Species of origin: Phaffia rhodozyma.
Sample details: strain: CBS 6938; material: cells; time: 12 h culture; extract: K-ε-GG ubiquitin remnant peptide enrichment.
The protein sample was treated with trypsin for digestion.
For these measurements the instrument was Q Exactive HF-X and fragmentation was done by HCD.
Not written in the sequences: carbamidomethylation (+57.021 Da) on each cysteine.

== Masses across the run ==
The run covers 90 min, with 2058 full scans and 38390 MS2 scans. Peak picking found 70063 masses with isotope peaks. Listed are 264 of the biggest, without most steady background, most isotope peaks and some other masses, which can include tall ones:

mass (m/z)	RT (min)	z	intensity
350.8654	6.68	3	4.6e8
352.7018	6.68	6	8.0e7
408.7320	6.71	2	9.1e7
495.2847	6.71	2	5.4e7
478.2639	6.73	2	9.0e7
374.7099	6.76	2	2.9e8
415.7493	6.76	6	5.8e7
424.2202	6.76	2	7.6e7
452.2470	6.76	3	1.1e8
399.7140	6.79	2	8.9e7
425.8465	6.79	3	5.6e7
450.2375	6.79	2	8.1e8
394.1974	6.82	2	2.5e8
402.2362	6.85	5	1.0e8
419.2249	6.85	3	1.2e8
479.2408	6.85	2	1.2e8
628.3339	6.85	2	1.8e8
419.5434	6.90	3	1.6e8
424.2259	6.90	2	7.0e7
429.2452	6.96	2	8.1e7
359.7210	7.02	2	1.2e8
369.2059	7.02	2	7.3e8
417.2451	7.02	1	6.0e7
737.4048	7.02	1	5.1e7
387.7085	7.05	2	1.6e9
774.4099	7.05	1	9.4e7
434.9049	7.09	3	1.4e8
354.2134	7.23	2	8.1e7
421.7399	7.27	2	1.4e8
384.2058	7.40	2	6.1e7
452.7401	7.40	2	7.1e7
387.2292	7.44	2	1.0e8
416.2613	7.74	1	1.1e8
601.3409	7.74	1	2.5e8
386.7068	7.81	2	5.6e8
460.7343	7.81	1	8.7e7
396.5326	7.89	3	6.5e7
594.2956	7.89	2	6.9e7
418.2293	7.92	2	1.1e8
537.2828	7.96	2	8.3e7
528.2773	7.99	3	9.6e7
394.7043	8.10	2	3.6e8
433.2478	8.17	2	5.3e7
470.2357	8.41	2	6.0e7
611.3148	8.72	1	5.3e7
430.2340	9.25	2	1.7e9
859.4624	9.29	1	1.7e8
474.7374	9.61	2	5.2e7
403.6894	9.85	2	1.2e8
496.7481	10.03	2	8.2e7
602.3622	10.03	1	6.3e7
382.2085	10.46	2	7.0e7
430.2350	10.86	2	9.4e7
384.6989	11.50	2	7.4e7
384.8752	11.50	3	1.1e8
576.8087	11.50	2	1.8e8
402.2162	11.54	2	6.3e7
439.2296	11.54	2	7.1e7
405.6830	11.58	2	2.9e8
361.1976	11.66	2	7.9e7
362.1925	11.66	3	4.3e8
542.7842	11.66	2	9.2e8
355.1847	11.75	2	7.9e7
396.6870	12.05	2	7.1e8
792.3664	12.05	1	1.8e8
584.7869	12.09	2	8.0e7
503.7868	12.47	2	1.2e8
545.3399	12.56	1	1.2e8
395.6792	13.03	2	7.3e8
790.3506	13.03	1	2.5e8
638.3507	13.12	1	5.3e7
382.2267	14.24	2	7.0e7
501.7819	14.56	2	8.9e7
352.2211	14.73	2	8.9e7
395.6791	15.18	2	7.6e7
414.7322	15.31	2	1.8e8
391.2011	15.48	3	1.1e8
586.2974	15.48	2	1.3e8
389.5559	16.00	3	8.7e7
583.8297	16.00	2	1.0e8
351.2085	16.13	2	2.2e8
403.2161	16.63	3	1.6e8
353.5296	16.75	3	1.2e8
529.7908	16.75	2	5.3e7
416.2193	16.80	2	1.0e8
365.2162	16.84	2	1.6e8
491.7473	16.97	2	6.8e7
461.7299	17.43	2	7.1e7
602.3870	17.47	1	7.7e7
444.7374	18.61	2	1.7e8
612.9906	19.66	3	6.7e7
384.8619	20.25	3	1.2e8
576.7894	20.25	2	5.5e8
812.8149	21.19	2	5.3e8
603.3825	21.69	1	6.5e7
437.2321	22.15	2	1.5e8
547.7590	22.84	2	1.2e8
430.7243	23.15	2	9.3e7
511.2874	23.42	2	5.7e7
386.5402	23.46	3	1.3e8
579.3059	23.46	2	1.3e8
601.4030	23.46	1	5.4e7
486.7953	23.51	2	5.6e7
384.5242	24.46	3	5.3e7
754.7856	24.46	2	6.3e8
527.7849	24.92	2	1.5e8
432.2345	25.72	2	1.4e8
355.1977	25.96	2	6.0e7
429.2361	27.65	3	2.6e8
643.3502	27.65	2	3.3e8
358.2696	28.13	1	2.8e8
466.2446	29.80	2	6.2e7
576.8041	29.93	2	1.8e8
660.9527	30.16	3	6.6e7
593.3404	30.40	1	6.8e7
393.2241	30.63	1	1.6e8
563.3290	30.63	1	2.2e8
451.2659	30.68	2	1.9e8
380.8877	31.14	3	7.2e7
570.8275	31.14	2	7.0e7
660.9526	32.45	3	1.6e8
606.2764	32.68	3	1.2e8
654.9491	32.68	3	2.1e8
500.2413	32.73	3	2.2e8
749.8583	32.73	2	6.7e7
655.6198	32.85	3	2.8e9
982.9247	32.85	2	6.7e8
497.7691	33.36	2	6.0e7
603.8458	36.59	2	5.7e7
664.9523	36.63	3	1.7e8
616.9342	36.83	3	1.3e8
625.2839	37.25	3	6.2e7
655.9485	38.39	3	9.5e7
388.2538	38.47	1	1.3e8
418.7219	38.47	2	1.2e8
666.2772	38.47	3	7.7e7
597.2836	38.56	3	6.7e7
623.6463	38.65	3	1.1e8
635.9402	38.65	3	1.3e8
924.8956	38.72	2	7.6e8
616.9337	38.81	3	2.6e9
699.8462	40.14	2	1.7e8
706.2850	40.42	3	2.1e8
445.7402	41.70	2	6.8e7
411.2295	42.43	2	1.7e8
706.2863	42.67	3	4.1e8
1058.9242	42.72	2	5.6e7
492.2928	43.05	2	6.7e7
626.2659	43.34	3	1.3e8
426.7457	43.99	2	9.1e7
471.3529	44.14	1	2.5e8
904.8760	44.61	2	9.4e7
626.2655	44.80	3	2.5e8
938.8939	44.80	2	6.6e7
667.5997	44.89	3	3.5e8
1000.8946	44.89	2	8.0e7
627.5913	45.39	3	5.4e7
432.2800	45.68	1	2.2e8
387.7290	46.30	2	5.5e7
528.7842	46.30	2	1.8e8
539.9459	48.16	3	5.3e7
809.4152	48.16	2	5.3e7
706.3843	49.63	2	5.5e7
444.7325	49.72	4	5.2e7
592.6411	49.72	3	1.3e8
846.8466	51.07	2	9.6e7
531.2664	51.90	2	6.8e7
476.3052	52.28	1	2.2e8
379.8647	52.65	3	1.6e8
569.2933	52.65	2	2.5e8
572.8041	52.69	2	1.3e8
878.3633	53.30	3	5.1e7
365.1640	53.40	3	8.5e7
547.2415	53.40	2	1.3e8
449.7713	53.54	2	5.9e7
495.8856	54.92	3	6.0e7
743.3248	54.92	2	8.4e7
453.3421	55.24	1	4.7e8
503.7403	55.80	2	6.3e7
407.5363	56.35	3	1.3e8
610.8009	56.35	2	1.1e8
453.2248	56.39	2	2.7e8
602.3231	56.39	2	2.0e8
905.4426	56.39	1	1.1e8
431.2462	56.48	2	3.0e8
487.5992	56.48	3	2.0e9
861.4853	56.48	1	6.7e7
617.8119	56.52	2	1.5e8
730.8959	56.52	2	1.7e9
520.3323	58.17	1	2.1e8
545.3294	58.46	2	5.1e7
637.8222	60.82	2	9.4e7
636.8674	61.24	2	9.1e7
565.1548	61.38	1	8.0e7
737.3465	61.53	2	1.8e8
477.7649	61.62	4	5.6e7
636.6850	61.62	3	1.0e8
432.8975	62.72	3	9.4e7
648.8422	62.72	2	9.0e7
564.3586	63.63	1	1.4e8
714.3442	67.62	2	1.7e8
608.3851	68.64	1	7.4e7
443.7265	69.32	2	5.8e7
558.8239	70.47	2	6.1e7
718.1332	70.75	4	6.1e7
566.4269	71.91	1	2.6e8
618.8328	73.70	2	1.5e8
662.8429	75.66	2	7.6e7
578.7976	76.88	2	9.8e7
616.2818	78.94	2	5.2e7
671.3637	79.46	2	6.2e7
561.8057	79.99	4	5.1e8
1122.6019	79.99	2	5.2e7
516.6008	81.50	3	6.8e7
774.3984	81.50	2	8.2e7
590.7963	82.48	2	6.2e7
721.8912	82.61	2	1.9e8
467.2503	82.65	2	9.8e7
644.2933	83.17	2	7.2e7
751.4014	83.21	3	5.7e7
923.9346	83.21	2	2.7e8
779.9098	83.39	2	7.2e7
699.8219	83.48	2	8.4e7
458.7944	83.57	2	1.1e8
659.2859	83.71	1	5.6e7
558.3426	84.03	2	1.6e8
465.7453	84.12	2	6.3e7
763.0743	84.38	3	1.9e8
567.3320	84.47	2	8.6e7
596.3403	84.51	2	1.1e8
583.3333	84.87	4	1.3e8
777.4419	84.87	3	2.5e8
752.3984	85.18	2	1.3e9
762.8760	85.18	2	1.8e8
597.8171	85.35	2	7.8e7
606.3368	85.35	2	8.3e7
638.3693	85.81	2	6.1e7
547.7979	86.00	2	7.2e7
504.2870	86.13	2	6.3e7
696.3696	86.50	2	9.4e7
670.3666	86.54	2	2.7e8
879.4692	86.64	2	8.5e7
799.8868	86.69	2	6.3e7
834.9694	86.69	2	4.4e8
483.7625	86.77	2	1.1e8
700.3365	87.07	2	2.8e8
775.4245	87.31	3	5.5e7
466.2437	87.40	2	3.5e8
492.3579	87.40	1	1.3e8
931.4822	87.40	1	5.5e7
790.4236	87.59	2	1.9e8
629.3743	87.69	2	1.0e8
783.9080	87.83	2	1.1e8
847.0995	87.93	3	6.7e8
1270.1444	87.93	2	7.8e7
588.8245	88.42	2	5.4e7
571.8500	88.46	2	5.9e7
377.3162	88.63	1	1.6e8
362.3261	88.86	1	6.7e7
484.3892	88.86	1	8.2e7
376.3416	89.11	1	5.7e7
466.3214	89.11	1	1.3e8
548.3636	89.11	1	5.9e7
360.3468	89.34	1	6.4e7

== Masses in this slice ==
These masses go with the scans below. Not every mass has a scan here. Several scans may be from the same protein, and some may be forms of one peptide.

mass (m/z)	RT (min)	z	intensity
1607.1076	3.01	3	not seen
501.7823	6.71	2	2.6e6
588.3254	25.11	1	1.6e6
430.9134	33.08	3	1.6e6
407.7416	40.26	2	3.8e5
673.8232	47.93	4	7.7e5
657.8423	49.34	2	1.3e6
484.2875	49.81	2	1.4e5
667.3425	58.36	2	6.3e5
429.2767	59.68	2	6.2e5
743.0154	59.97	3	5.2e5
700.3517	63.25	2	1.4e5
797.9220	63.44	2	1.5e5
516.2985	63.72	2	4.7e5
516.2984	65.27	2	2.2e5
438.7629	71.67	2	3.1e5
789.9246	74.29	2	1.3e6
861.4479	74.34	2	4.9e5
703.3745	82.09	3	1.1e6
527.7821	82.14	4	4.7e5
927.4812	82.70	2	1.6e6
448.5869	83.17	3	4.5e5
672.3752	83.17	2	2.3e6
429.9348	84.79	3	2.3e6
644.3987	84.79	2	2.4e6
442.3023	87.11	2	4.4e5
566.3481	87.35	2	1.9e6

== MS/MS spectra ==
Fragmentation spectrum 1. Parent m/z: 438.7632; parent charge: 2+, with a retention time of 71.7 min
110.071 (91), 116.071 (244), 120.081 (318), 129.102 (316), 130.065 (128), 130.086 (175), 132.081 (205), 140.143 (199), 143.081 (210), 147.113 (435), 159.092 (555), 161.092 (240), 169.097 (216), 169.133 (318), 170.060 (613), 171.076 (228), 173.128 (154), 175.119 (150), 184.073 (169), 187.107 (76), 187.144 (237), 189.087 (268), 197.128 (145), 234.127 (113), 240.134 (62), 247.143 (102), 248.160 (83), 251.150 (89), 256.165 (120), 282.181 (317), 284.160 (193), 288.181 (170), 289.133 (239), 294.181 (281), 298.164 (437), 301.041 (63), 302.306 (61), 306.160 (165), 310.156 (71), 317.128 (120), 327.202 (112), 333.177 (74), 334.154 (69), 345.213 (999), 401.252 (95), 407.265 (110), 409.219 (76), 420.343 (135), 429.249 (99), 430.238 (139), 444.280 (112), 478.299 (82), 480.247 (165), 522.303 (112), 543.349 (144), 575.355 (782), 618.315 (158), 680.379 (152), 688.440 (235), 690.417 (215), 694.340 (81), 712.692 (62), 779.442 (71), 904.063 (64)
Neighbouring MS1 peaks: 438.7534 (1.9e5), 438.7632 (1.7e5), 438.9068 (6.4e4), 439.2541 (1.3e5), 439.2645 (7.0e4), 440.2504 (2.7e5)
Ranking:
1) STLPAIFK: 99%
Protein: U3 small nucleolar RNA-associated protein 10 (A0A0F7SYG8, Phaffia rhodozyma)
Identified fragments: Imm-F at 120.081, y1-H2O+ at 129.102, y1-NH3+ at 130.086, y1+ at 147.113, a2+ at 161.092, b2-H2O+ at 171.076, b2+ at 189.087, int LPA at 282.181, b3-H2O+ at 284.160, y5++ at 288.181, y2+ at 294.181, y3+ at 407.265, int PAIF at 429.249, y4+ at 478.299, y5+ at 575.355, y6+ at 688.440
Further peaks fit a co-eluting peptide: WFVVPTK/2 at m/z 438.75, with y2+ at 248.160, b2+ at 334.154, y3+ at 345.213, y4+ at 444.280, y5+ at 543.349, y6+ at 690.417

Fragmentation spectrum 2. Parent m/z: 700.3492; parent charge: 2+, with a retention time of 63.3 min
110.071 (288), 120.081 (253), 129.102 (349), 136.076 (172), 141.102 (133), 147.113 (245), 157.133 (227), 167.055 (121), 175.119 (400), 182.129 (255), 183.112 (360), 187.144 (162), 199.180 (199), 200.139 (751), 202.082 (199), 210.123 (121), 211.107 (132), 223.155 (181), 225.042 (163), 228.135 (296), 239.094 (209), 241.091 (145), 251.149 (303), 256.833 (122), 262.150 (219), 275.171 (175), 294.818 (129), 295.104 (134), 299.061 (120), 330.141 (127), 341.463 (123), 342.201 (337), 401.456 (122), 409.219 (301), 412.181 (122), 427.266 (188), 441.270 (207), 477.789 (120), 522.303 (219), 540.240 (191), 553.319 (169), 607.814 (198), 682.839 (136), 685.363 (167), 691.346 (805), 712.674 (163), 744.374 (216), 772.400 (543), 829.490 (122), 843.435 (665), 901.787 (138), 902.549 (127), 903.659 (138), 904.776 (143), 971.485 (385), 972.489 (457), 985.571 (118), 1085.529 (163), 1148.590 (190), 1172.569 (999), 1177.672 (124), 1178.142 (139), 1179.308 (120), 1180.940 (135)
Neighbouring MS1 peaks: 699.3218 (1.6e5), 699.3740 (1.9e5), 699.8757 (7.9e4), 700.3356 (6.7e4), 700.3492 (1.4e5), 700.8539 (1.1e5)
Ranking:
1) QVSNQASYLFSR: 99%
Protein: U3 small nucleolar RNA-associated protein 10 (A0A0F7SYG8, Phaffia rhodozyma)
Identified fragments: Imm-F at 120.081, Imm-Y at 136.076, y1+ at 175.119, a2+ at 200.139, int SN at 202.082, b2-H2O+ at 210.123, b2-NH3+ at 211.107, b2+ at 228.135, y2+ at 262.150, int SNQ at 330.141, y3+ at 409.219, b4-NH3+ at 412.181, y4+ at 522.303, b5-NH3+ at 540.240, y5+ at 685.363, prec-H2O++ at 691.346, y6+ at 772.400, y7+ at 843.435, y8+ at 971.485, y8+ isotope at 972.489, y9+ at 1085.529, y10+ at 1172.569

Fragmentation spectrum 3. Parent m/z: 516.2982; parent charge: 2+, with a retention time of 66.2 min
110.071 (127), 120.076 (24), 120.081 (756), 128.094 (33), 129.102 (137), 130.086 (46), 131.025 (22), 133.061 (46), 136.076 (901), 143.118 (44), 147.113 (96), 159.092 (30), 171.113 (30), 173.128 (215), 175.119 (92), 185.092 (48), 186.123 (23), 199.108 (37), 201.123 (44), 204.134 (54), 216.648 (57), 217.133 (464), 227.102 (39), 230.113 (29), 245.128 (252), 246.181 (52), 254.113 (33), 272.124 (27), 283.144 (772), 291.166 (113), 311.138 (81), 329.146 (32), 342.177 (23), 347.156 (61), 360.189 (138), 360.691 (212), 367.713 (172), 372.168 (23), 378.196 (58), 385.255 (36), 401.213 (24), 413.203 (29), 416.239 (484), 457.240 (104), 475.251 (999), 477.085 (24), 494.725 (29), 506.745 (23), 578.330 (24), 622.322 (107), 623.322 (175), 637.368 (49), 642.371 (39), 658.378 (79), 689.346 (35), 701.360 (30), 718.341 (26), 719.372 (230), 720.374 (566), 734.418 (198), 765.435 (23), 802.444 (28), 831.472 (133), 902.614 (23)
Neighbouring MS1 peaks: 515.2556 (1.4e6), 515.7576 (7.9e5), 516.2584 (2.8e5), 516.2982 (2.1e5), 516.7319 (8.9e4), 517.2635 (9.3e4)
Ranking:
1) TVPPTFTLR: 98%
Protein: tRNA pseudouridine(55) synthase (A0A0F7SJ69, Phaffia rhodozyma)
Identified fragments: Imm-F at 120.081, a2+ at 173.128, y1+ at 175.119, b2+ at 201.123, y6++ at 367.713, y7++ at 416.239, y5+ at 637.368, y6+ at 734.418, y7+ at 831.472
Further peaks fit a co-eluting peptide: FYPFPSSGK/2 at m/z 515.26, with y1+ at 147.113, y2+ at 204.134, y3+ at 291.166, b2+ at 311.138, y4+ at 378.196, y5+ at 475.251, y6+ at 622.322, y7+ at 719.372

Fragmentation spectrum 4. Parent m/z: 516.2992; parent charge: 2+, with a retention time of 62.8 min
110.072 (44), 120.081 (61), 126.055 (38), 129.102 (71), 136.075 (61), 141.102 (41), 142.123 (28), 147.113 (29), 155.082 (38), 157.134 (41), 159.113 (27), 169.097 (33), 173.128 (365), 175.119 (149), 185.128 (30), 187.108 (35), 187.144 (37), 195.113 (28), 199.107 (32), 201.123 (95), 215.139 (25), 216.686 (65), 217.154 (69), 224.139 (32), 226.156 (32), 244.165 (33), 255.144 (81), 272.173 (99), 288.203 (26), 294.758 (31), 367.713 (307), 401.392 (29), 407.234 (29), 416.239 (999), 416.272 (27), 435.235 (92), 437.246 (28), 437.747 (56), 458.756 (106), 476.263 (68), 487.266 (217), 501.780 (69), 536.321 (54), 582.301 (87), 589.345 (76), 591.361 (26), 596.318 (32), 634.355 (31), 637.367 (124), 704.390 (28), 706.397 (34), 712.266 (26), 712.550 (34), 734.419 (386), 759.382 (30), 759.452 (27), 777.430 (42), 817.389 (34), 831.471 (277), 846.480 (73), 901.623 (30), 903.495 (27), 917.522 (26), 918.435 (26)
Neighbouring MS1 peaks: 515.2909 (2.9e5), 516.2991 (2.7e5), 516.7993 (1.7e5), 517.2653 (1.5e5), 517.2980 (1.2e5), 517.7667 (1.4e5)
Same precursor as scan 3, but 3 min earlier. The peaks in common include that scan's b2+, y1+, y5+, y6+, y6++, y7+ and y7++.
Ranking:
1) TVPPTFTLR: 99%
Protein: tRNA pseudouridine(55) synthase (A0A0F7SJ69, Phaffia rhodozyma)
Identified fragments: Imm-F at 120.081, a2+ at 173.128, y1+ at 175.119, int TL-CO at 187.144, int PP at 195.113, int PT at 199.107, b2+ at 201.123, int TL at 215.139, y2+ at 288.203, y6++ at 367.713, y7-H2O++ at 407.234, y7++ at 416.239, y4+ at 536.321, y5+ at 637.367, y6+ at 734.419, y7+ at 831.471

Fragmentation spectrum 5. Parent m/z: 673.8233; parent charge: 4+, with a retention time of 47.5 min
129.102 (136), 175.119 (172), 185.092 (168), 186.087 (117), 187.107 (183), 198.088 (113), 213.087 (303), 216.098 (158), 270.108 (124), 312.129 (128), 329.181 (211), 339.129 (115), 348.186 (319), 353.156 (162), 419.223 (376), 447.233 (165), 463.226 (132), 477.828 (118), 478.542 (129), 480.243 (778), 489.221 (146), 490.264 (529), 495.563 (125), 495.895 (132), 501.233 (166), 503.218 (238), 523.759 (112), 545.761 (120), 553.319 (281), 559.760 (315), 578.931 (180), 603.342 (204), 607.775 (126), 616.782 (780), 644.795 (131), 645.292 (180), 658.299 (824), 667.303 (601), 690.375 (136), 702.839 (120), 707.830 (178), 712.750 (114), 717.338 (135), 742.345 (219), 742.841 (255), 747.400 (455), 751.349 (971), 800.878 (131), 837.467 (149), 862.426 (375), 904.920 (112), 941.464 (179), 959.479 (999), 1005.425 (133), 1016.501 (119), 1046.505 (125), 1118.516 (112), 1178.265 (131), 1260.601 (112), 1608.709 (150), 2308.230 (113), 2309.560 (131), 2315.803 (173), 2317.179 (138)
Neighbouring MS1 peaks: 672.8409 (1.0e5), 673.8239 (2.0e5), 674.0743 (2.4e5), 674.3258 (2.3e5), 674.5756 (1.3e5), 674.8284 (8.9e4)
Ranking: not identified

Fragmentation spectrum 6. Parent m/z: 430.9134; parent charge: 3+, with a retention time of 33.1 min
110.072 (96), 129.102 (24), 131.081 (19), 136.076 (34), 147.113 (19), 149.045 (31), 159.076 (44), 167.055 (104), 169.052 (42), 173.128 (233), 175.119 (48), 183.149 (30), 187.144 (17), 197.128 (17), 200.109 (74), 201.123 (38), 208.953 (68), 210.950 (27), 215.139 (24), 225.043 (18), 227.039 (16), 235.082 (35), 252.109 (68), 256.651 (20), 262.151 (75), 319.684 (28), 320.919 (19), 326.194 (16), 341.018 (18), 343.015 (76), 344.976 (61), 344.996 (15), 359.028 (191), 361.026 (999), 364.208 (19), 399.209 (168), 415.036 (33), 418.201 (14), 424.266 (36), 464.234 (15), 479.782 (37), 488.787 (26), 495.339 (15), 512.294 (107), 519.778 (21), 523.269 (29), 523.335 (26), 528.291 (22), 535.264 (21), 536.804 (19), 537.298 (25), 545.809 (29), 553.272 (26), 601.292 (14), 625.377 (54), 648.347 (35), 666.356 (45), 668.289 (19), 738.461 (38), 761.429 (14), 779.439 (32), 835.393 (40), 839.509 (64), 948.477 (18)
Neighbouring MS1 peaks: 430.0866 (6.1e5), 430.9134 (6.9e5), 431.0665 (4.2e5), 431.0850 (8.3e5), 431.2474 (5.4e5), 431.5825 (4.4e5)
Ranking:
1) SLNHTLLLHSR: 99%
Protein: U3 small nucleolar RNA-associated protein 10 (A0A0F7SYG8, Phaffia rhodozyma)
Identified fragments: Imm-H at 110.072, a2+ at 173.128, y1+ at 175.119, y3++ at 200.109, b2+ at 201.123, y4++ at 256.651, y2+ at 262.151, y8+++ at 326.194, y9+++ at 364.208, y3+ at 399.209, y8-H2O++ at 479.782, y8++ at 488.787, y4+ at 512.294, b5-H2O+ at 535.264, y9-H2O++ at 536.804, y9-NH3++ at 537.298, y9++ at 545.809, b5+ at 553.272, y5+ at 625.377, b6-H2O+ at 648.347, b6+ at 666.356, y6+ at 738.461, b7-H2O+ at 761.429, b7+ at 779.439, y7+ at 839.509

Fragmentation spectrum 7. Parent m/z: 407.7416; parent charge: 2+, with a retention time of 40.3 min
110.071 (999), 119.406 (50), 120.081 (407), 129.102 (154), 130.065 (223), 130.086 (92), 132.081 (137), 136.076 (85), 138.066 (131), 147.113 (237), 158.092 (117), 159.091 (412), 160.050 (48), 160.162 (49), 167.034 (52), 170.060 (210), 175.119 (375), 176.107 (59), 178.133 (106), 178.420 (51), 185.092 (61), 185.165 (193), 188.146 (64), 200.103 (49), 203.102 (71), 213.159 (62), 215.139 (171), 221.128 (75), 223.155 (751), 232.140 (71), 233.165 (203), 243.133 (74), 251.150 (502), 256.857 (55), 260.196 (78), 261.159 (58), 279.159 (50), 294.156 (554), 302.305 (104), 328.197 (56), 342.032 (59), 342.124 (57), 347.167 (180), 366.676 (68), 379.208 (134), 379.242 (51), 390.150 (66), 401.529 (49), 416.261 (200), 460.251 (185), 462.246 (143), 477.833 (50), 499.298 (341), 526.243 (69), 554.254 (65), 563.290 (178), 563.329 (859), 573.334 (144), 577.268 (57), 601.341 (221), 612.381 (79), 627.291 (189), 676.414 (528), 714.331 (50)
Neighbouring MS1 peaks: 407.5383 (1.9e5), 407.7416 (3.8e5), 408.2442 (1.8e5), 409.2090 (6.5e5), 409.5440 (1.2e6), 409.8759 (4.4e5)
Ranking:
1) HLFAGLR picked at isotope +1: 95%
Protein: U3 small nucleolar RNA-associated protein 10 (A0A0F7SYG8, Phaffia rhodozyma)
Identified fragments: Imm-H at 110.071, Imm-F at 120.081, y1-NH3+ at 158.092, y1+ at 175.119, a2+ at 223.155, int LF-CO at 233.165, b2+ at 251.150, int LF at 261.159, y3-NH3+ at 328.197, y4+ at 416.261, y5+ at 563.329, y6+ at 676.414

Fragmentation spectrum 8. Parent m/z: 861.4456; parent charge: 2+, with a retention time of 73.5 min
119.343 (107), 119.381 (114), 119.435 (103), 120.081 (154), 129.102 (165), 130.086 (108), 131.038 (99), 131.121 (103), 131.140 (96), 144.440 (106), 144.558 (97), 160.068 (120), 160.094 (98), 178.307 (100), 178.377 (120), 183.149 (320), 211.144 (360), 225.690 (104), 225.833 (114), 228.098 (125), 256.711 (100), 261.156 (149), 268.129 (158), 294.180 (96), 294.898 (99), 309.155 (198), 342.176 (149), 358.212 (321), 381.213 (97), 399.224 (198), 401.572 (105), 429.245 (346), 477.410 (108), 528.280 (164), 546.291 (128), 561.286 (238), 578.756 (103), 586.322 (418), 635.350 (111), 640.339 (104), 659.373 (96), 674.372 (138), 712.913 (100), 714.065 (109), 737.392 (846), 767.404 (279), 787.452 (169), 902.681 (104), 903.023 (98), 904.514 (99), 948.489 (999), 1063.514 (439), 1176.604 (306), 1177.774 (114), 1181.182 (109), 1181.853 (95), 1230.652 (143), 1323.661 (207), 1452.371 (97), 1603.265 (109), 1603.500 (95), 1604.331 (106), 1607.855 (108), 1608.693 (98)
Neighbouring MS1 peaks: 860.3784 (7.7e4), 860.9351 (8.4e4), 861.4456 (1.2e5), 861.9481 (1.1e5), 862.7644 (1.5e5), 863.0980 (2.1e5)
Ranking:
1) TSPLFIDPNPPNPANK: 99%
Protein: tRNA pseudouridine(55) synthase (A0A0F7SJ69, Phaffia rhodozyma)
Identified fragments: Imm-F at 120.081, y1-H2O+ at 129.102, y1-NH3+ at 130.086, int PL-CO at 183.149, int PL at 211.144, y2+ at 261.156, b3-H2O+ at 268.129, int PNP at 309.155, int PLF at 358.212, b4-H2O+ at 381.213, b4+ at 399.224, y4+ at 429.245, b5-H2O+ at 528.280, b5+ at 546.291, int PLFID at 586.322, y6+ at 640.339, b6+ at 659.373, y7+ at 737.392, y14++ at 767.404, y9+ at 948.489, y10+ at 1063.514, y11+ at 1176.604, y12+ at 1323.661

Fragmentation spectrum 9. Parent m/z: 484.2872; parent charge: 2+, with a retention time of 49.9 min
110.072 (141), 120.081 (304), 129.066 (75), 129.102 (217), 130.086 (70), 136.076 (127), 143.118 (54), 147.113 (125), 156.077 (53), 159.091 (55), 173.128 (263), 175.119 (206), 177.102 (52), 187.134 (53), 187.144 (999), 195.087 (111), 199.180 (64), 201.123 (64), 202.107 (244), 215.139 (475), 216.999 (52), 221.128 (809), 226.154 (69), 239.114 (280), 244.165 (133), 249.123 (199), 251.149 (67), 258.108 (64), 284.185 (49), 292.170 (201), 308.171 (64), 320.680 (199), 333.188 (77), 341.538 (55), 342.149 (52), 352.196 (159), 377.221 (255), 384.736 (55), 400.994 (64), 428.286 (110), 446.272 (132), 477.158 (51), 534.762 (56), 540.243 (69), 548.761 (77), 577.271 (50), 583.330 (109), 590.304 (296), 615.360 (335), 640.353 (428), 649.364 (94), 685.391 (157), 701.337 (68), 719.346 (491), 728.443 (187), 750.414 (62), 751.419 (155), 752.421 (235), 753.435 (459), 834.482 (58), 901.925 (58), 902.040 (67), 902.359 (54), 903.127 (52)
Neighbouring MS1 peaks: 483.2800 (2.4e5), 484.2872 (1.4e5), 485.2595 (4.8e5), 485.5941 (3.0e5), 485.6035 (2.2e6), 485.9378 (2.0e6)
Ranking:
1) TLLGHLTGR: 99%
Protein: Glutaredoxin and related proteins (A0A0F7SN92, Phaffia rhodozyma)
Identified fragments: Imm-H at 110.072, y1+ at 175.119, a2+ at 187.144, b2+ at 215.139, y5++ at 292.170, int LGH at 308.171, y6++ at 320.680, y3+ at 333.188, int HLT at 352.196, y7++ at 377.221, y4+ at 446.272, y5+ at 583.330, y6+ at 640.353, y7+ at 753.435

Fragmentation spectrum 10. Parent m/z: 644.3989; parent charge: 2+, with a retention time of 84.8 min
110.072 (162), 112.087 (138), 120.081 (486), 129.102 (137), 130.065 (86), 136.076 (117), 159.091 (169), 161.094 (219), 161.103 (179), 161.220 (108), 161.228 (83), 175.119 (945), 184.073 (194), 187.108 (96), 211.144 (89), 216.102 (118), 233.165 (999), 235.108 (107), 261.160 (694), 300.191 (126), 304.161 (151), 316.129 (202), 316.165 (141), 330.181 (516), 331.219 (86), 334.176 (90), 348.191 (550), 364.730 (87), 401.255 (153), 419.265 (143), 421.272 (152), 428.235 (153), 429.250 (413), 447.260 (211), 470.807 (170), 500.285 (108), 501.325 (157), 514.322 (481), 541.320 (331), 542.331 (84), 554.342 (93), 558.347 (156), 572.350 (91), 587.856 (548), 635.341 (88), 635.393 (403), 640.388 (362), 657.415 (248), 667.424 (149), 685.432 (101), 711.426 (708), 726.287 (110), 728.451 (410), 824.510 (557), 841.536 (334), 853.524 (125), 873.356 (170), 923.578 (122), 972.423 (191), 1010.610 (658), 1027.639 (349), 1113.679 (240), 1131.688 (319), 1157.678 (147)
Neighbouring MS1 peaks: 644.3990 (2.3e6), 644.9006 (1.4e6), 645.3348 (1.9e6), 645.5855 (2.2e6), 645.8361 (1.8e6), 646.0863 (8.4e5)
Ranking:
1) IFSVLAVINRR: 99%
Protein: U3 small nucleolar RNA-associated protein 10 (A0A0F7SYG8, Phaffia rhodozyma)
Identified fragments: Imm-R-NH3 at 112.087, Imm-F at 120.081, y1+ at 175.119, int SV at 187.108, a2+ at 233.165, int FS at 235.108, b2+ at 261.160, int SVL at 300.191, int FSV-H2O at 316.165, b3-H2O+ at 330.181, y2+ at 331.219, int FSV at 334.176, b3+ at 348.191, y6++ at 364.730, a4+ at 419.265, y7++ at 421.272, y3-NH3+ at 428.235, b4-H2O+ at 429.250, b4+ at 447.260, y8++ at 470.807, y9++ at 514.322, y4-NH3+ at 541.320, b5-H2O+ at 542.331, y4+ at 558.347, y10++ at 587.856, prec-H2O++ at 635.393, y5-NH3+ at 640.388, y5+ at 657.415, y6-NH3+ at 711.426, y6+ at 728.451, y7-NH3+ at 824.510, y7+ at 841.536, y8-NH3+ at 923.578, y9-NH3+ at 1010.610, y9+ at 1027.639, b10+ at 1113.679, y10-NH3+ at 1157.678

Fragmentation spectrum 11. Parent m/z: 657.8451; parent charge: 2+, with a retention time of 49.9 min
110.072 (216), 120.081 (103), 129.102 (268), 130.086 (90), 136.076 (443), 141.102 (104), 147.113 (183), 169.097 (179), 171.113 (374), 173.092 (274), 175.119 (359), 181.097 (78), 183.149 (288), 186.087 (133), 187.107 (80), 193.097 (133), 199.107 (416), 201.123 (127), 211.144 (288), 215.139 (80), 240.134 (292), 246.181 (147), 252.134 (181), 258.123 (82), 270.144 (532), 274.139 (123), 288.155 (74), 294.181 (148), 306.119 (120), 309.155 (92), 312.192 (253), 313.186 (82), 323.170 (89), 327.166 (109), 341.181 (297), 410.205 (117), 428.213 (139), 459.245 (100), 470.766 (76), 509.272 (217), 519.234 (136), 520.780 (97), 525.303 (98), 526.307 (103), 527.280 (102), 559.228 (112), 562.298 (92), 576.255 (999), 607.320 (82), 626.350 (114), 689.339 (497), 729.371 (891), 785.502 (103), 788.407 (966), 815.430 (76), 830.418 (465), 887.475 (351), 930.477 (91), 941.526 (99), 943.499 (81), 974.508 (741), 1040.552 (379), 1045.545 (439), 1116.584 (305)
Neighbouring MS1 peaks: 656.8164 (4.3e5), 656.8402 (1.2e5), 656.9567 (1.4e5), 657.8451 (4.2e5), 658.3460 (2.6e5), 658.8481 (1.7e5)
Ranking:
1) TPAASVVIPCSGR: 99%
Protein: RNA helicase (A0A0F7STY9, Phaffia rhodozyma)
Identified fragments: int PA-CO at 141.102, int PA at 169.097, a2+ at 171.113, y1+ at 175.119, b2-H2O+ at 181.097, int IP-CO at 183.149, int SV at 187.107, b2+ at 199.107, int IP at 211.144, int PAA at 240.134, b3-H2O+ at 252.134, b3+ at 270.144, a4+ at 313.186, b4-H2O+ at 323.170, int PAAS at 327.166, b4+ at 341.181, b5-H2O+ at 410.205, b5+ at 428.213, b6-H2O+ at 509.272, int PAASVV at 525.303, b6+ at 527.280, y5-NH3+ at 559.228, y5+ at 576.255, y12++ at 607.320, b7+ at 626.350, y6+ at 689.339, y7+ at 788.407, y8+ at 887.475, y9+ at 974.508, y10+ at 1045.545, y11+ at 1116.584

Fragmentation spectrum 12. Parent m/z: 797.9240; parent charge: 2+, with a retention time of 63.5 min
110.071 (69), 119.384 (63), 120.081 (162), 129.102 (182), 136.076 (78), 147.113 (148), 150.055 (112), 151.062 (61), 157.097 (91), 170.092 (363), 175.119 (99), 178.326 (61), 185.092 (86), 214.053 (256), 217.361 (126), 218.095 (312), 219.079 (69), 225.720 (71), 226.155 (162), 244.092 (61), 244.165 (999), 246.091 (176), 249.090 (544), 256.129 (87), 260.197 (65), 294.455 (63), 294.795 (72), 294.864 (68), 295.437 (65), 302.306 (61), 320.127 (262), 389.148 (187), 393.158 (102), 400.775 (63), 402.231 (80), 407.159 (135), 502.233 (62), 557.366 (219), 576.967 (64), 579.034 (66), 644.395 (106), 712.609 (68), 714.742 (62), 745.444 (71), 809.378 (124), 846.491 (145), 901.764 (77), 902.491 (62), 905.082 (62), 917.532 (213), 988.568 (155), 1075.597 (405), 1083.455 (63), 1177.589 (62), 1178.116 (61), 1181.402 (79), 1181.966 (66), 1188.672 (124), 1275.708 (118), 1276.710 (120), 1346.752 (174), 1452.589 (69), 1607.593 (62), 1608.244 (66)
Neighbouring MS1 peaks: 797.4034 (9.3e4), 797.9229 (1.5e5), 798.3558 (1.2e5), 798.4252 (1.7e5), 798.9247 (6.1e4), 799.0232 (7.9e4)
Ranking:
1) TM[Oxidation]ASLSAATTSPSLLK: 99%
Protein: U3 small nucleolar RNA-associated protein 10 (A0A0F7SYG8, Phaffia rhodozyma)
Identified fragments: y1-H2O+ at 129.102, y1+ at 147.113, b2-CH4SO+ at 185.092, b2+ at 249.090, b3-CH4SO+ at 256.129, y2+ at 260.197, b3+ at 320.127, b4-H2O+ at 389.148, b4+ at 407.159, b5-H2O+ at 502.233, y5+ at 557.366, y6+ at 644.395, y7+ at 745.444, y8+ at 846.491, y9+ at 917.532, y10+ at 988.568, y11+ at 1075.597, y12+ at 1188.672, y13+ at 1275.708, y13+ isotope at 1276.710, y14+ at 1346.752

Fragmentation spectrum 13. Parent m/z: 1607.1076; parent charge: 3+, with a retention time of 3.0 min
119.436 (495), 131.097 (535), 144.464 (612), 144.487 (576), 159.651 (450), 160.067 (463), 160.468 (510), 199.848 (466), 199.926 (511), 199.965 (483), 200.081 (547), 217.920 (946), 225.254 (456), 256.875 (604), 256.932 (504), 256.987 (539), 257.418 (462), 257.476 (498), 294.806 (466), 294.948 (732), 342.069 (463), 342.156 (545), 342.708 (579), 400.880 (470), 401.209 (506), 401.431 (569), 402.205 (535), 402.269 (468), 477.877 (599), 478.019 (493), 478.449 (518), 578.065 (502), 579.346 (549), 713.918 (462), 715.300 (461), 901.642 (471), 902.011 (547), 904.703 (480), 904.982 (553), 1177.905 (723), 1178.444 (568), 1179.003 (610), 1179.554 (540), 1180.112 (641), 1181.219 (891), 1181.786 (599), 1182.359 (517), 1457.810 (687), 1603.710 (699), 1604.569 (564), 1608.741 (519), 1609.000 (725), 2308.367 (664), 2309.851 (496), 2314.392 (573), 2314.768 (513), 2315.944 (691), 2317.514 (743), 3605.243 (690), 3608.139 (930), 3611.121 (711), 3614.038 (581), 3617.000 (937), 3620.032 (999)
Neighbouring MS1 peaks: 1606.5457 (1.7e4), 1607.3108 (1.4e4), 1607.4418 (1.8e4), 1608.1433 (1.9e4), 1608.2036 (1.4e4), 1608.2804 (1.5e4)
Ranking: no confident match

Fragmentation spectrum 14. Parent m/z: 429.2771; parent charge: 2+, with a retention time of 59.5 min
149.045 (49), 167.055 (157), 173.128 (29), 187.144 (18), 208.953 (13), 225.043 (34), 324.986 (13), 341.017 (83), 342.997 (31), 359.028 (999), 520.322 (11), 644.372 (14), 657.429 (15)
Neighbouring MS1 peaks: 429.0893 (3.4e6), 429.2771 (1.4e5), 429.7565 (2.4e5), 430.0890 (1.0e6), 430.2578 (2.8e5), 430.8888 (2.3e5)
Ranking:
1) SLGLQIVK: 60%
2) another sequence or form: 40%
Protein: U3 small nucleolar RNA-associated protein 10 (A0A0F7SYG8, Phaffia rhodozyma), if the peptide is right
Identified fragments: a2+ at 173.128, y6+ at 657.429

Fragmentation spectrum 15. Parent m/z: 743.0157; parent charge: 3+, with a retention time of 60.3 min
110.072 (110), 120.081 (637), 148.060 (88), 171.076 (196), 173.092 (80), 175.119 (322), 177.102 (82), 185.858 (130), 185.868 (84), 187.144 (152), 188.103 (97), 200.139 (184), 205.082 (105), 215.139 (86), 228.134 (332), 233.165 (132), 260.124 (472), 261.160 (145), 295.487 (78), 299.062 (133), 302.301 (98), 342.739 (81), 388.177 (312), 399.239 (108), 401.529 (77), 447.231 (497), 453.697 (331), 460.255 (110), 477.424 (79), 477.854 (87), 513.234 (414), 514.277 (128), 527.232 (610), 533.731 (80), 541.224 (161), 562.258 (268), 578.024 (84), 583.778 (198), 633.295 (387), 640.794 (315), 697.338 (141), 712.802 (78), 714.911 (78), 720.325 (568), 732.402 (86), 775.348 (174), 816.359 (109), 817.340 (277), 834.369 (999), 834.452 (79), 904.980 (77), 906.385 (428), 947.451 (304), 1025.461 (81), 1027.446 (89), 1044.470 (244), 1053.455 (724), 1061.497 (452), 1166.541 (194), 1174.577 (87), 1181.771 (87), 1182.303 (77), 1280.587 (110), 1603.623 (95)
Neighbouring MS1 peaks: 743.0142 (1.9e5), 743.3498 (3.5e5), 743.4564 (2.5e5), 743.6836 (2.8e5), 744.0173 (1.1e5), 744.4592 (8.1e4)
Ranking:
1) TLHGHGGDMFINLNSADSANR: 99%
Protein: U3 small nucleolar RNA-associated protein 10 (A0A0F7SYG8, Phaffia rhodozyma)
Identified fragments: Imm-H at 110.072, Imm-F at 120.081, y1+ at 175.119, a2+ at 187.144, int IN-CO at 200.139, b2+ at 215.139, int IN at 228.134, int FI-CO at 233.165, int FI at 261.160, b8++ at 388.177, y4+ at 447.231, b9++ at 453.697, b10++ at 527.232, y5+ at 562.258, b11++ at 583.778, y6+ at 633.295, b12++ at 640.794, b13++ at 697.338, y7+ at 720.325, b8+ at 775.348, y8-H2O+ at 816.359, y8-NH3+ at 817.340, y8+ at 834.369, b9+ at 906.385, y9+ at 947.451, a10+ at 1025.461, y10-NH3+ at 1044.470, b10+ at 1053.455, y10+ at 1061.497, b11+ at 1166.541, y11+ at 1174.577, b12+ at 1280.587

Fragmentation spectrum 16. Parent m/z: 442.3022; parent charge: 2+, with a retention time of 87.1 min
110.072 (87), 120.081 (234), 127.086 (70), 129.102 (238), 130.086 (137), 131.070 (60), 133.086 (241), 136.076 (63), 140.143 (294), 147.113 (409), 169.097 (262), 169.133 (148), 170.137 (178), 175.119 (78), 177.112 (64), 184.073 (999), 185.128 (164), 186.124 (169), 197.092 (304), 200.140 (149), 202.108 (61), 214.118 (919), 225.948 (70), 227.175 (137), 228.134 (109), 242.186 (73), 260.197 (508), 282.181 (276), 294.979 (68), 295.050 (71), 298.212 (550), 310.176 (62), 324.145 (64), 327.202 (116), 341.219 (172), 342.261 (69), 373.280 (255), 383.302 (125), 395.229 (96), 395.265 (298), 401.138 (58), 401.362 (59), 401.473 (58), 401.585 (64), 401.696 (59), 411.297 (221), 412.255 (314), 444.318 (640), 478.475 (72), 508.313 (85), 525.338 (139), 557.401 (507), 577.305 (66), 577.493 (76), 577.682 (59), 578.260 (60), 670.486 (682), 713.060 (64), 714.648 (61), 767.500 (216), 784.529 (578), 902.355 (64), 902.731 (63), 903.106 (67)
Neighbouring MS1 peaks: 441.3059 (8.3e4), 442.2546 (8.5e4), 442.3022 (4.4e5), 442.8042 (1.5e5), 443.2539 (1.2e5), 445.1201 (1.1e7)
Ranking:
1) VNLLAILK: 99%
Protein: U3 small nucleolar RNA-associated protein 10 (A0A0F7SYG8, Phaffia rhodozyma)
Identified fragments: y1-H2O+ at 129.102, y1-NH3+ at 130.086, y1+ at 147.113, int LA at 185.128, a2+ at 186.124, b2-NH3+ at 197.092, int NL-CO at 200.140, b2+ at 214.118, int LL at 227.175, int NL at 228.134, y2-H2O+ at 242.186, y2+ at 260.197, int LLA at 298.212, b3-NH3+ at 310.176, b3+ at 327.202, int NLL at 341.219, y3+ at 373.280, int LLAI at 411.297, int NLLA at 412.255, y4+ at 444.318, y5+ at 557.401, y6+ at 670.486, y7-NH3+ at 767.500, y7+ at 784.529

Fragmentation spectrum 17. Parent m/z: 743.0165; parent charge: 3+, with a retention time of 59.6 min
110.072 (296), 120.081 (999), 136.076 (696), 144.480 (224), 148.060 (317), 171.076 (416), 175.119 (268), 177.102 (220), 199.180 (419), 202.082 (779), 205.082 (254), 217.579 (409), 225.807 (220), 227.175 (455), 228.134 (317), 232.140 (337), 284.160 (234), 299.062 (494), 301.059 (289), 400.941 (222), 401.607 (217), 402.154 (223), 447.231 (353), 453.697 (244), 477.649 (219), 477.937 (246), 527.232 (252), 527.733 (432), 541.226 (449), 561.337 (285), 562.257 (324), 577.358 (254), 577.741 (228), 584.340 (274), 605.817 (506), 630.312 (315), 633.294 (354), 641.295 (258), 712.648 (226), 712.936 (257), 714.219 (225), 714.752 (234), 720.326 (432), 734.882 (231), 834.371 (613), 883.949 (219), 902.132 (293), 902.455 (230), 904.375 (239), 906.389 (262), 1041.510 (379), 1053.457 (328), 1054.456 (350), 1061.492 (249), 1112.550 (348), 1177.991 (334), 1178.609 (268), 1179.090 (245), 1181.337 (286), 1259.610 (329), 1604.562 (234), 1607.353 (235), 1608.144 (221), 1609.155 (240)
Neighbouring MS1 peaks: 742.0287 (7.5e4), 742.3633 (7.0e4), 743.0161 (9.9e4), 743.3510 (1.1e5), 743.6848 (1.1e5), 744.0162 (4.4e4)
The same precursor as scan 15. The peaks in common include scan 15's b10++, y1+, y4+, y5+, y6+, y7+, y8+ and y10+.
Ranking:
1) TLHGHGGDMFINLNSADSANR: 90%
Protein: U3 small nucleolar RNA-associated protein 10 (A0A0F7SYG8, Phaffia rhodozyma)
Identified fragments: Imm-H at 110.072, Imm-F at 120.081, y1+ at 175.119, y4+ at 447.231, b9++ at 453.697, b10++ at 527.232, y5+ at 562.257, y6+ at 633.294, y7+ at 720.326, y8+ at 834.371, b9+ at 906.389, b10+ at 1053.457, b10+ isotope at 1054.456, y10+ at 1061.492

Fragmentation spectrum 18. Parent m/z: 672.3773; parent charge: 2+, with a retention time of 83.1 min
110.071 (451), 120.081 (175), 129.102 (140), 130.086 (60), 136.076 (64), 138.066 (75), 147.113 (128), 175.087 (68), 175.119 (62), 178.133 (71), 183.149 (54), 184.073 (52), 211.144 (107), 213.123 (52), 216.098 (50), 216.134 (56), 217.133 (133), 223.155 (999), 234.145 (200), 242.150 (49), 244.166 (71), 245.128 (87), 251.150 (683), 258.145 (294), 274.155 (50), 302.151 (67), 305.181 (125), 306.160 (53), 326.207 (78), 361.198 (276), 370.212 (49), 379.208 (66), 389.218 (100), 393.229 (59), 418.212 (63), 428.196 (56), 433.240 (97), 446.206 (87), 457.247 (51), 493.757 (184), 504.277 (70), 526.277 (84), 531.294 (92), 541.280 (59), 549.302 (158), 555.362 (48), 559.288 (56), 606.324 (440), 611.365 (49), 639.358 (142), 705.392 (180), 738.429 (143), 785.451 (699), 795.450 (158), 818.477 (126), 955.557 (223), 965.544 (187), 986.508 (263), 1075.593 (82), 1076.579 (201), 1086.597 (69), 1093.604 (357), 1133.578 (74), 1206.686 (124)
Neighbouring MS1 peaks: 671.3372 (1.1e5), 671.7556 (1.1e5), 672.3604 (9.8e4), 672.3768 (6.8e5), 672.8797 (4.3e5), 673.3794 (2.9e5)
Ranking:
1) HIQFLVGPFASK: 99%
Protein: U3 small nucleolar RNA-associated protein 10 (A0A0F7SYG8, Phaffia rhodozyma)
Identified fragments: Imm-H at 110.071, Imm-F at 120.081, y1-H2O+ at 129.102, y1-NH3+ at 130.086, y1+ at 147.113, y2-H2O+ at 216.134, int PF-CO at 217.133, a2+ at 223.155, y2+ at 234.145, int IQ at 242.150, int PF at 245.128, b2+ at 251.150, int GPF at 302.151, y3+ at 305.181, b3-H2O+ at 361.198, b3+ at 379.208, int IQF at 389.218, b4+ at 526.277, y5-H2O+ at 531.294, y5+ at 549.302, y6+ at 606.324, a5+ at 611.365, b5+ at 639.358, y7+ at 705.392, b6+ at 738.429, b7+ at 795.450, y8+ at 818.477, y9+ at 965.544, y10-H2O+ at 1075.593, y10-NH3+ at 1076.579, y10+ at 1093.604, y11+ at 1206.686

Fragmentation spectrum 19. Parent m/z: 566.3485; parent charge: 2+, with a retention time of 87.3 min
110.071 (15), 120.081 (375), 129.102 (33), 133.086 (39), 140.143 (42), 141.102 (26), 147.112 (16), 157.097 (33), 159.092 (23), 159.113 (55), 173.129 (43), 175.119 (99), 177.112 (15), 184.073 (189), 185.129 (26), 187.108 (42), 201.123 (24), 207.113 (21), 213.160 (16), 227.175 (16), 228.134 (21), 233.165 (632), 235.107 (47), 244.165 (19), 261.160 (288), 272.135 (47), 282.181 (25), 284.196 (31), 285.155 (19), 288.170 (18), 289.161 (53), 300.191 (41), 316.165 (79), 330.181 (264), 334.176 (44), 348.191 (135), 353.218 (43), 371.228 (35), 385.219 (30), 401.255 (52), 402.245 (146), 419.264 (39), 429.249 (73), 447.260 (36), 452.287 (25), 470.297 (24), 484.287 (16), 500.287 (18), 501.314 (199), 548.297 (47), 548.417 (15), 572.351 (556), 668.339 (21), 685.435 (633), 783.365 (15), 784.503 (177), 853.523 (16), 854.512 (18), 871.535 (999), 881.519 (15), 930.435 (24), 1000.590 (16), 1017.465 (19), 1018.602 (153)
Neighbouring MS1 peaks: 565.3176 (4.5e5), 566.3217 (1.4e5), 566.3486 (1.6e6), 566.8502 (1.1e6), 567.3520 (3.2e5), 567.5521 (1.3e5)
Relative to scan 10, this peptide measures about 156.10 Da lighter. The peaks in common include that scan's b2+, b3+, b4+ and y1+. Moved by the same mass: that scan's y4+ to 402.245 (y3+ here), y5+ to 501.314 (y4+ here), y6+ to 572.351 (y5+ here), y7+ to 685.435 (y6+ here), y9+ to 871.535 (y8+ here).
Ranking:
1) IFSVLAVINR: 99%
Protein: U3 small nucleolar RNA-associated protein 10 (A0A0F7SYG8, Phaffia rhodozyma)
Identified fragments: Imm-F at 120.081, int SV-CO at 159.113, y1+ at 175.119, int LA at 185.129, int SV at 187.108, int FS-CO at 207.113, int VL at 213.160, int IN at 228.134, a2+ at 233.165, int FS at 235.107, b2+ at 261.160, y2-NH3+ at 272.135, int SVL-H2O at 282.181, int VLA at 284.196, y2+ at 289.161, int SVL at 300.191, int FSV-H2O at 316.165, b3-H2O+ at 330.181, int FSV at 334.176, b3+ at 348.191, int SVLA at 371.228, y3-NH3+ at 385.219, y3+ at 402.245, a4+ at 419.264, b4-H2O+ at 429.249, b4+ at 447.260, y4-NH3+ at 484.287, y4+ at 501.314, y5+ at 572.351, y6+ at 685.435, y7+ at 784.503, y8-H2O+ at 853.523, y8-NH3+ at 854.512, y8+ at 871.535, y9-H2O+ at 1000.590, y9+ at 1018.602

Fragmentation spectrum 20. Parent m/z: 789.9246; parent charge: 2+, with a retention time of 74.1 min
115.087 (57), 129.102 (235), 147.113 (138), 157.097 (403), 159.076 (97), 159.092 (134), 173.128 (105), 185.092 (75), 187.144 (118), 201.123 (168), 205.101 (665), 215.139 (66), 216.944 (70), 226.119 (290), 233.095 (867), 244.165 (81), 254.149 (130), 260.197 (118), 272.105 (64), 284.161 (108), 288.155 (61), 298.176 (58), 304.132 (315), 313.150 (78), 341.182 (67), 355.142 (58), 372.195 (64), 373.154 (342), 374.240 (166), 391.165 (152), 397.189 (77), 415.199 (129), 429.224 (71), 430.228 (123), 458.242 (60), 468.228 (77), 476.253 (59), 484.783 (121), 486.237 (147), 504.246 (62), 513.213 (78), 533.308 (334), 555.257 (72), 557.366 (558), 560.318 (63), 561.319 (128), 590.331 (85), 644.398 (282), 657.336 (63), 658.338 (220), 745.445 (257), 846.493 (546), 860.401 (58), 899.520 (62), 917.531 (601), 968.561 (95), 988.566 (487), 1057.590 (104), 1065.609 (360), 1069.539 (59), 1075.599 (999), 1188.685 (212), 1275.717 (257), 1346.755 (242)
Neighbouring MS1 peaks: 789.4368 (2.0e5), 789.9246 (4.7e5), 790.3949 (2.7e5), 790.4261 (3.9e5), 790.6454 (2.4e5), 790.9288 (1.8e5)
Against scan 12, this peptide measures about 16.00 Da lighter. Recurring here: that scan's y7+, y8+, y9+, y10+, y11+, y12+, y13+ and y14+. Shifted by that mass: scan 12's b2+ to 233.095, b3+ to 304.132, b4+ to 391.165.
Ranking:
1) TMASLSAATTSPSLLK: 99%
Protein: U3 small nucleolar RNA-associated protein 10 (A0A0F7SYG8, Phaffia rhodozyma)
Identified fragments: y1-H2O+ at 129.102, y1+ at 147.113, int SP-CO at 157.097, int AS at 159.076, int SL-CO at 173.128, int SP at 185.092, int SL at 201.123, a2+ at 205.101, b2+ at 233.095, y2+ at 260.197, int SLS at 288.155, int PSL at 298.176, b3+ at 304.132, b4-H2O+ at 373.154, b4+ at 391.165, a5+ at 476.253, b5-H2O+ at 486.237, b5+ at 504.246, y5+ at 557.366, y6+ at 644.398, y7+ at 745.445, y8+ at 846.493, y9-H2O+ at 899.520, y9+ at 917.531, y10+ at 988.566, y11-H2O+ at 1057.590, y11+ at 1075.599, y12+ at 1188.685, y13+ at 1275.717, y14+ at 1346.755

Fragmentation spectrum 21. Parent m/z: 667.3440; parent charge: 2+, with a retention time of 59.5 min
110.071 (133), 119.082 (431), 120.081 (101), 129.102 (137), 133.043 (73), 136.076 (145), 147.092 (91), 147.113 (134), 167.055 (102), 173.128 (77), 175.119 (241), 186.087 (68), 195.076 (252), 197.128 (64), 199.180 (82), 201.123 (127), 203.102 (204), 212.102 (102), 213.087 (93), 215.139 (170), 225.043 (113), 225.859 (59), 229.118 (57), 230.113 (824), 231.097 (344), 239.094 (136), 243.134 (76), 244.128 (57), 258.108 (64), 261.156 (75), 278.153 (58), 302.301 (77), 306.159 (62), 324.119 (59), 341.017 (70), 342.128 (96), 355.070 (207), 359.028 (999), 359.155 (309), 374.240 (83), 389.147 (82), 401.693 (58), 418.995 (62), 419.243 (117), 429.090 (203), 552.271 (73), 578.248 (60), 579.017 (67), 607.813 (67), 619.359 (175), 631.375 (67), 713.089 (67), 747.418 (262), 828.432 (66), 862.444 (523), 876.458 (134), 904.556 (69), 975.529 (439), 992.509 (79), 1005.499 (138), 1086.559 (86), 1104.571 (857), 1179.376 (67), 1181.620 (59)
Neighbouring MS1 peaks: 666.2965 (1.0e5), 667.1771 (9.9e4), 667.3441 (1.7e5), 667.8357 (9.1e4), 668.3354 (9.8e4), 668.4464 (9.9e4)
Ranking:
1) TQEIDQTVLMR: 99%
Protein: U3 small nucleolar RNA-associated protein 10 (A0A0F7SYG8, Phaffia rhodozyma)
Identified fragments: int TV-CO at 173.128, y1+ at 175.119, int TV at 201.123, b2-H2O+ at 212.102, b2-NH3+ at 213.087, int EI-CO at 215.139, int ID at 229.118, b2+ at 230.113, int EI at 243.134, int QE at 258.108, y2+ at 306.159, b3-NH3+ at 342.128, b3+ at 359.155, y3+ at 419.243, y10-H2O++ at 607.813, y5+ at 619.359, y6+ at 747.418, y7+ at 862.444, y8+ at 975.529, y9-H2O+ at 1086.559, y9+ at 1104.571
Further peaks fit a co-eluting peptide: TEVENMSAVLNK/2 at m/z 667.83, with y1+ at 147.113, b2+ at 231.097, y2+ at 261.156, y3+ at 374.240, y6+ at 631.375, y8+ at 876.458, y9+ at 1005.499

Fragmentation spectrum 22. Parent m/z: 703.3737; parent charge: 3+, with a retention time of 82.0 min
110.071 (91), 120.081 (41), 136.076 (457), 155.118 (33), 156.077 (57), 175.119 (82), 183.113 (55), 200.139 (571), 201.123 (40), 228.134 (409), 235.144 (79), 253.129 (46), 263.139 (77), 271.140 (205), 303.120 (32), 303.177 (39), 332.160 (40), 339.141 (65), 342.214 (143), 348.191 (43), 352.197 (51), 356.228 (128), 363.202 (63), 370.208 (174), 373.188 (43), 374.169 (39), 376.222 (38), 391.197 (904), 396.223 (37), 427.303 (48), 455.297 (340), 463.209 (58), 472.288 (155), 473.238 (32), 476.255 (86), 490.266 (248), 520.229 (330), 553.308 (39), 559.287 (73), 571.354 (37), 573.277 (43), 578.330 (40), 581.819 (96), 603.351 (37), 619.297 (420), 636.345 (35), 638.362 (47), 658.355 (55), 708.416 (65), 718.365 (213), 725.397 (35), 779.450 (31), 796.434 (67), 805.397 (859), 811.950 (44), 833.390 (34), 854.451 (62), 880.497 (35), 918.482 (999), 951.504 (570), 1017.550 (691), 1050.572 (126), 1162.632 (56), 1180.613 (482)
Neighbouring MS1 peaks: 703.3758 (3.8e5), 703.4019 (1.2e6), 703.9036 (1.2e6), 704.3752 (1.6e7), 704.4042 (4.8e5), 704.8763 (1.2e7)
Ranking:
1) NSHFSFLIGPQTAHVPLSR: 90%
Protein: U3 small nucleolar RNA-associated protein 10 (A0A0F7SYG8, Phaffia rhodozyma)
Identified fragments: Imm-H at 110.071, Imm-F at 120.081, y1+ at 175.119, y4-NH3++ at 228.134, b3+ at 339.141, y4+ at 472.288, y10++ at 553.308, y5+ at 571.354, y11++ at 581.819, y17+++ at 636.345, y12++ at 638.362, y6+ at 708.416, y7+ at 779.450, a7+ at 805.397, y15++ at 811.950, b7+ at 833.390, y8+ at 880.497, y11+ at 1162.632

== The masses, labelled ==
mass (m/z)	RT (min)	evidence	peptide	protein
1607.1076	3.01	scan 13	unlabelled	-
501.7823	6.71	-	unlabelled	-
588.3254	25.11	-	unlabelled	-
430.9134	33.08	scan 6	SLNHTLLLHSR	U3 small nucleolar RNA-associated protein 10 (A0A0F7SYG8)
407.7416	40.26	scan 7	HLFAGLR picked at isotope +1	U3 small nucleolar RNA-associated protein 10 (A0A0F7SYG8)
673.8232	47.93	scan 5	unlabelled	-
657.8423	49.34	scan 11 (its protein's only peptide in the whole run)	TPAASVVIPCSGR	RNA helicase (A0A0F7STY9) (rests on one peptide)
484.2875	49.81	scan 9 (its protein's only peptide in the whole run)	TLLGHLTGR	Glutaredoxin and related proteins (A0A0F7SN92) (rests on one peptide)
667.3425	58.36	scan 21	TQEIDQTVLMR	U3 small nucleolar RNA-associated protein 10 (A0A0F7SYG8)
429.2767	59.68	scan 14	SLGLQIVK (uncertain)	U3 small nucleolar RNA-associated protein 10 (A0A0F7SYG8), if the peptide is right
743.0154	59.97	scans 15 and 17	TLHGHGGDMFINLNSADSANR	U3 small nucleolar RNA-associated protein 10 (A0A0F7SYG8)
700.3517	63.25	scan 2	QVSNQASYLFSR	U3 small nucleolar RNA-associated protein 10 (A0A0F7SYG8)
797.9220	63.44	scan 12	TM[Oxidation]ASLSAATTSPSLLK	U3 small nucleolar RNA-associated protein 10 (A0A0F7SYG8)
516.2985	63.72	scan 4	TVPPTFTLR	tRNA pseudouridine(55) synthase (A0A0F7SJ69)
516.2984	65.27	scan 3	TVPPTFTLR	tRNA pseudouridine(55) synthase (A0A0F7SJ69)
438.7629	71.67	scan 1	STLPAIFK	U3 small nucleolar RNA-associated protein 10 (A0A0F7SYG8)
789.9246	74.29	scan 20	TMASLSAATTSPSLLK	U3 small nucleolar RNA-associated protein 10 (A0A0F7SYG8)
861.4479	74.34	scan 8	TSPLFIDPNPPNPANK	tRNA pseudouridine(55) synthase (A0A0F7SJ69)
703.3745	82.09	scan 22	NSHFSFLIGPQTAHVPLSR	U3 small nucleolar RNA-associated protein 10 (A0A0F7SYG8)
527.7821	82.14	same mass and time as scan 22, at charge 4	NSHFSFLIGPQTAHVPLSR	U3 small nucleolar RNA-associated protein 10 (A0A0F7SYG8)
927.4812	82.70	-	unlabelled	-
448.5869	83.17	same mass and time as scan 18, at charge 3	HIQFLVGPFASK	U3 small nucleolar RNA-associated protein 10 (A0A0F7SYG8)
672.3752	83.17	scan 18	HIQFLVGPFASK	U3 small nucleolar RNA-associated protein 10 (A0A0F7SYG8)
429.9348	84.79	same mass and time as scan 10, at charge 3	IFSVLAVINRR	U3 small nucleolar RNA-associated protein 10 (A0A0F7SYG8)
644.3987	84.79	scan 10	IFSVLAVINRR	U3 small nucleolar RNA-associated protein 10 (A0A0F7SYG8)
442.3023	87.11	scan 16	VNLLAILK	U3 small nucleolar RNA-associated protein 10 (A0A0F7SYG8)
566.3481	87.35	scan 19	IFSVLAVINR	U3 small nucleolar RNA-associated protein 10 (A0A0F7SYG8)

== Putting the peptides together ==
- Scans 1, 2, 6, 7, 10, 12, 15, 16, 17, 18, 19, 20, 21 and 22: 12 peptides of U3 small nucleolar RNA-associated protein 10 (A0A0F7SYG8, Phaffia rhodozyma). These scans cover residues 25-36, 159-177, 412-419, 457-477, 572-583, 814-820, 1229-1239, 1627-1637, 1739-1746 and 1963-1989 of its 2064 residues. Scan 14 may belong here too.
- Scans 3, 4 and 8: 2 peptides of tRNA pseudouridine(55) synthase (A0A0F7SJ69, Phaffia rhodozyma). These scans cover residues 38-53 and 262-270 of its 406 residues.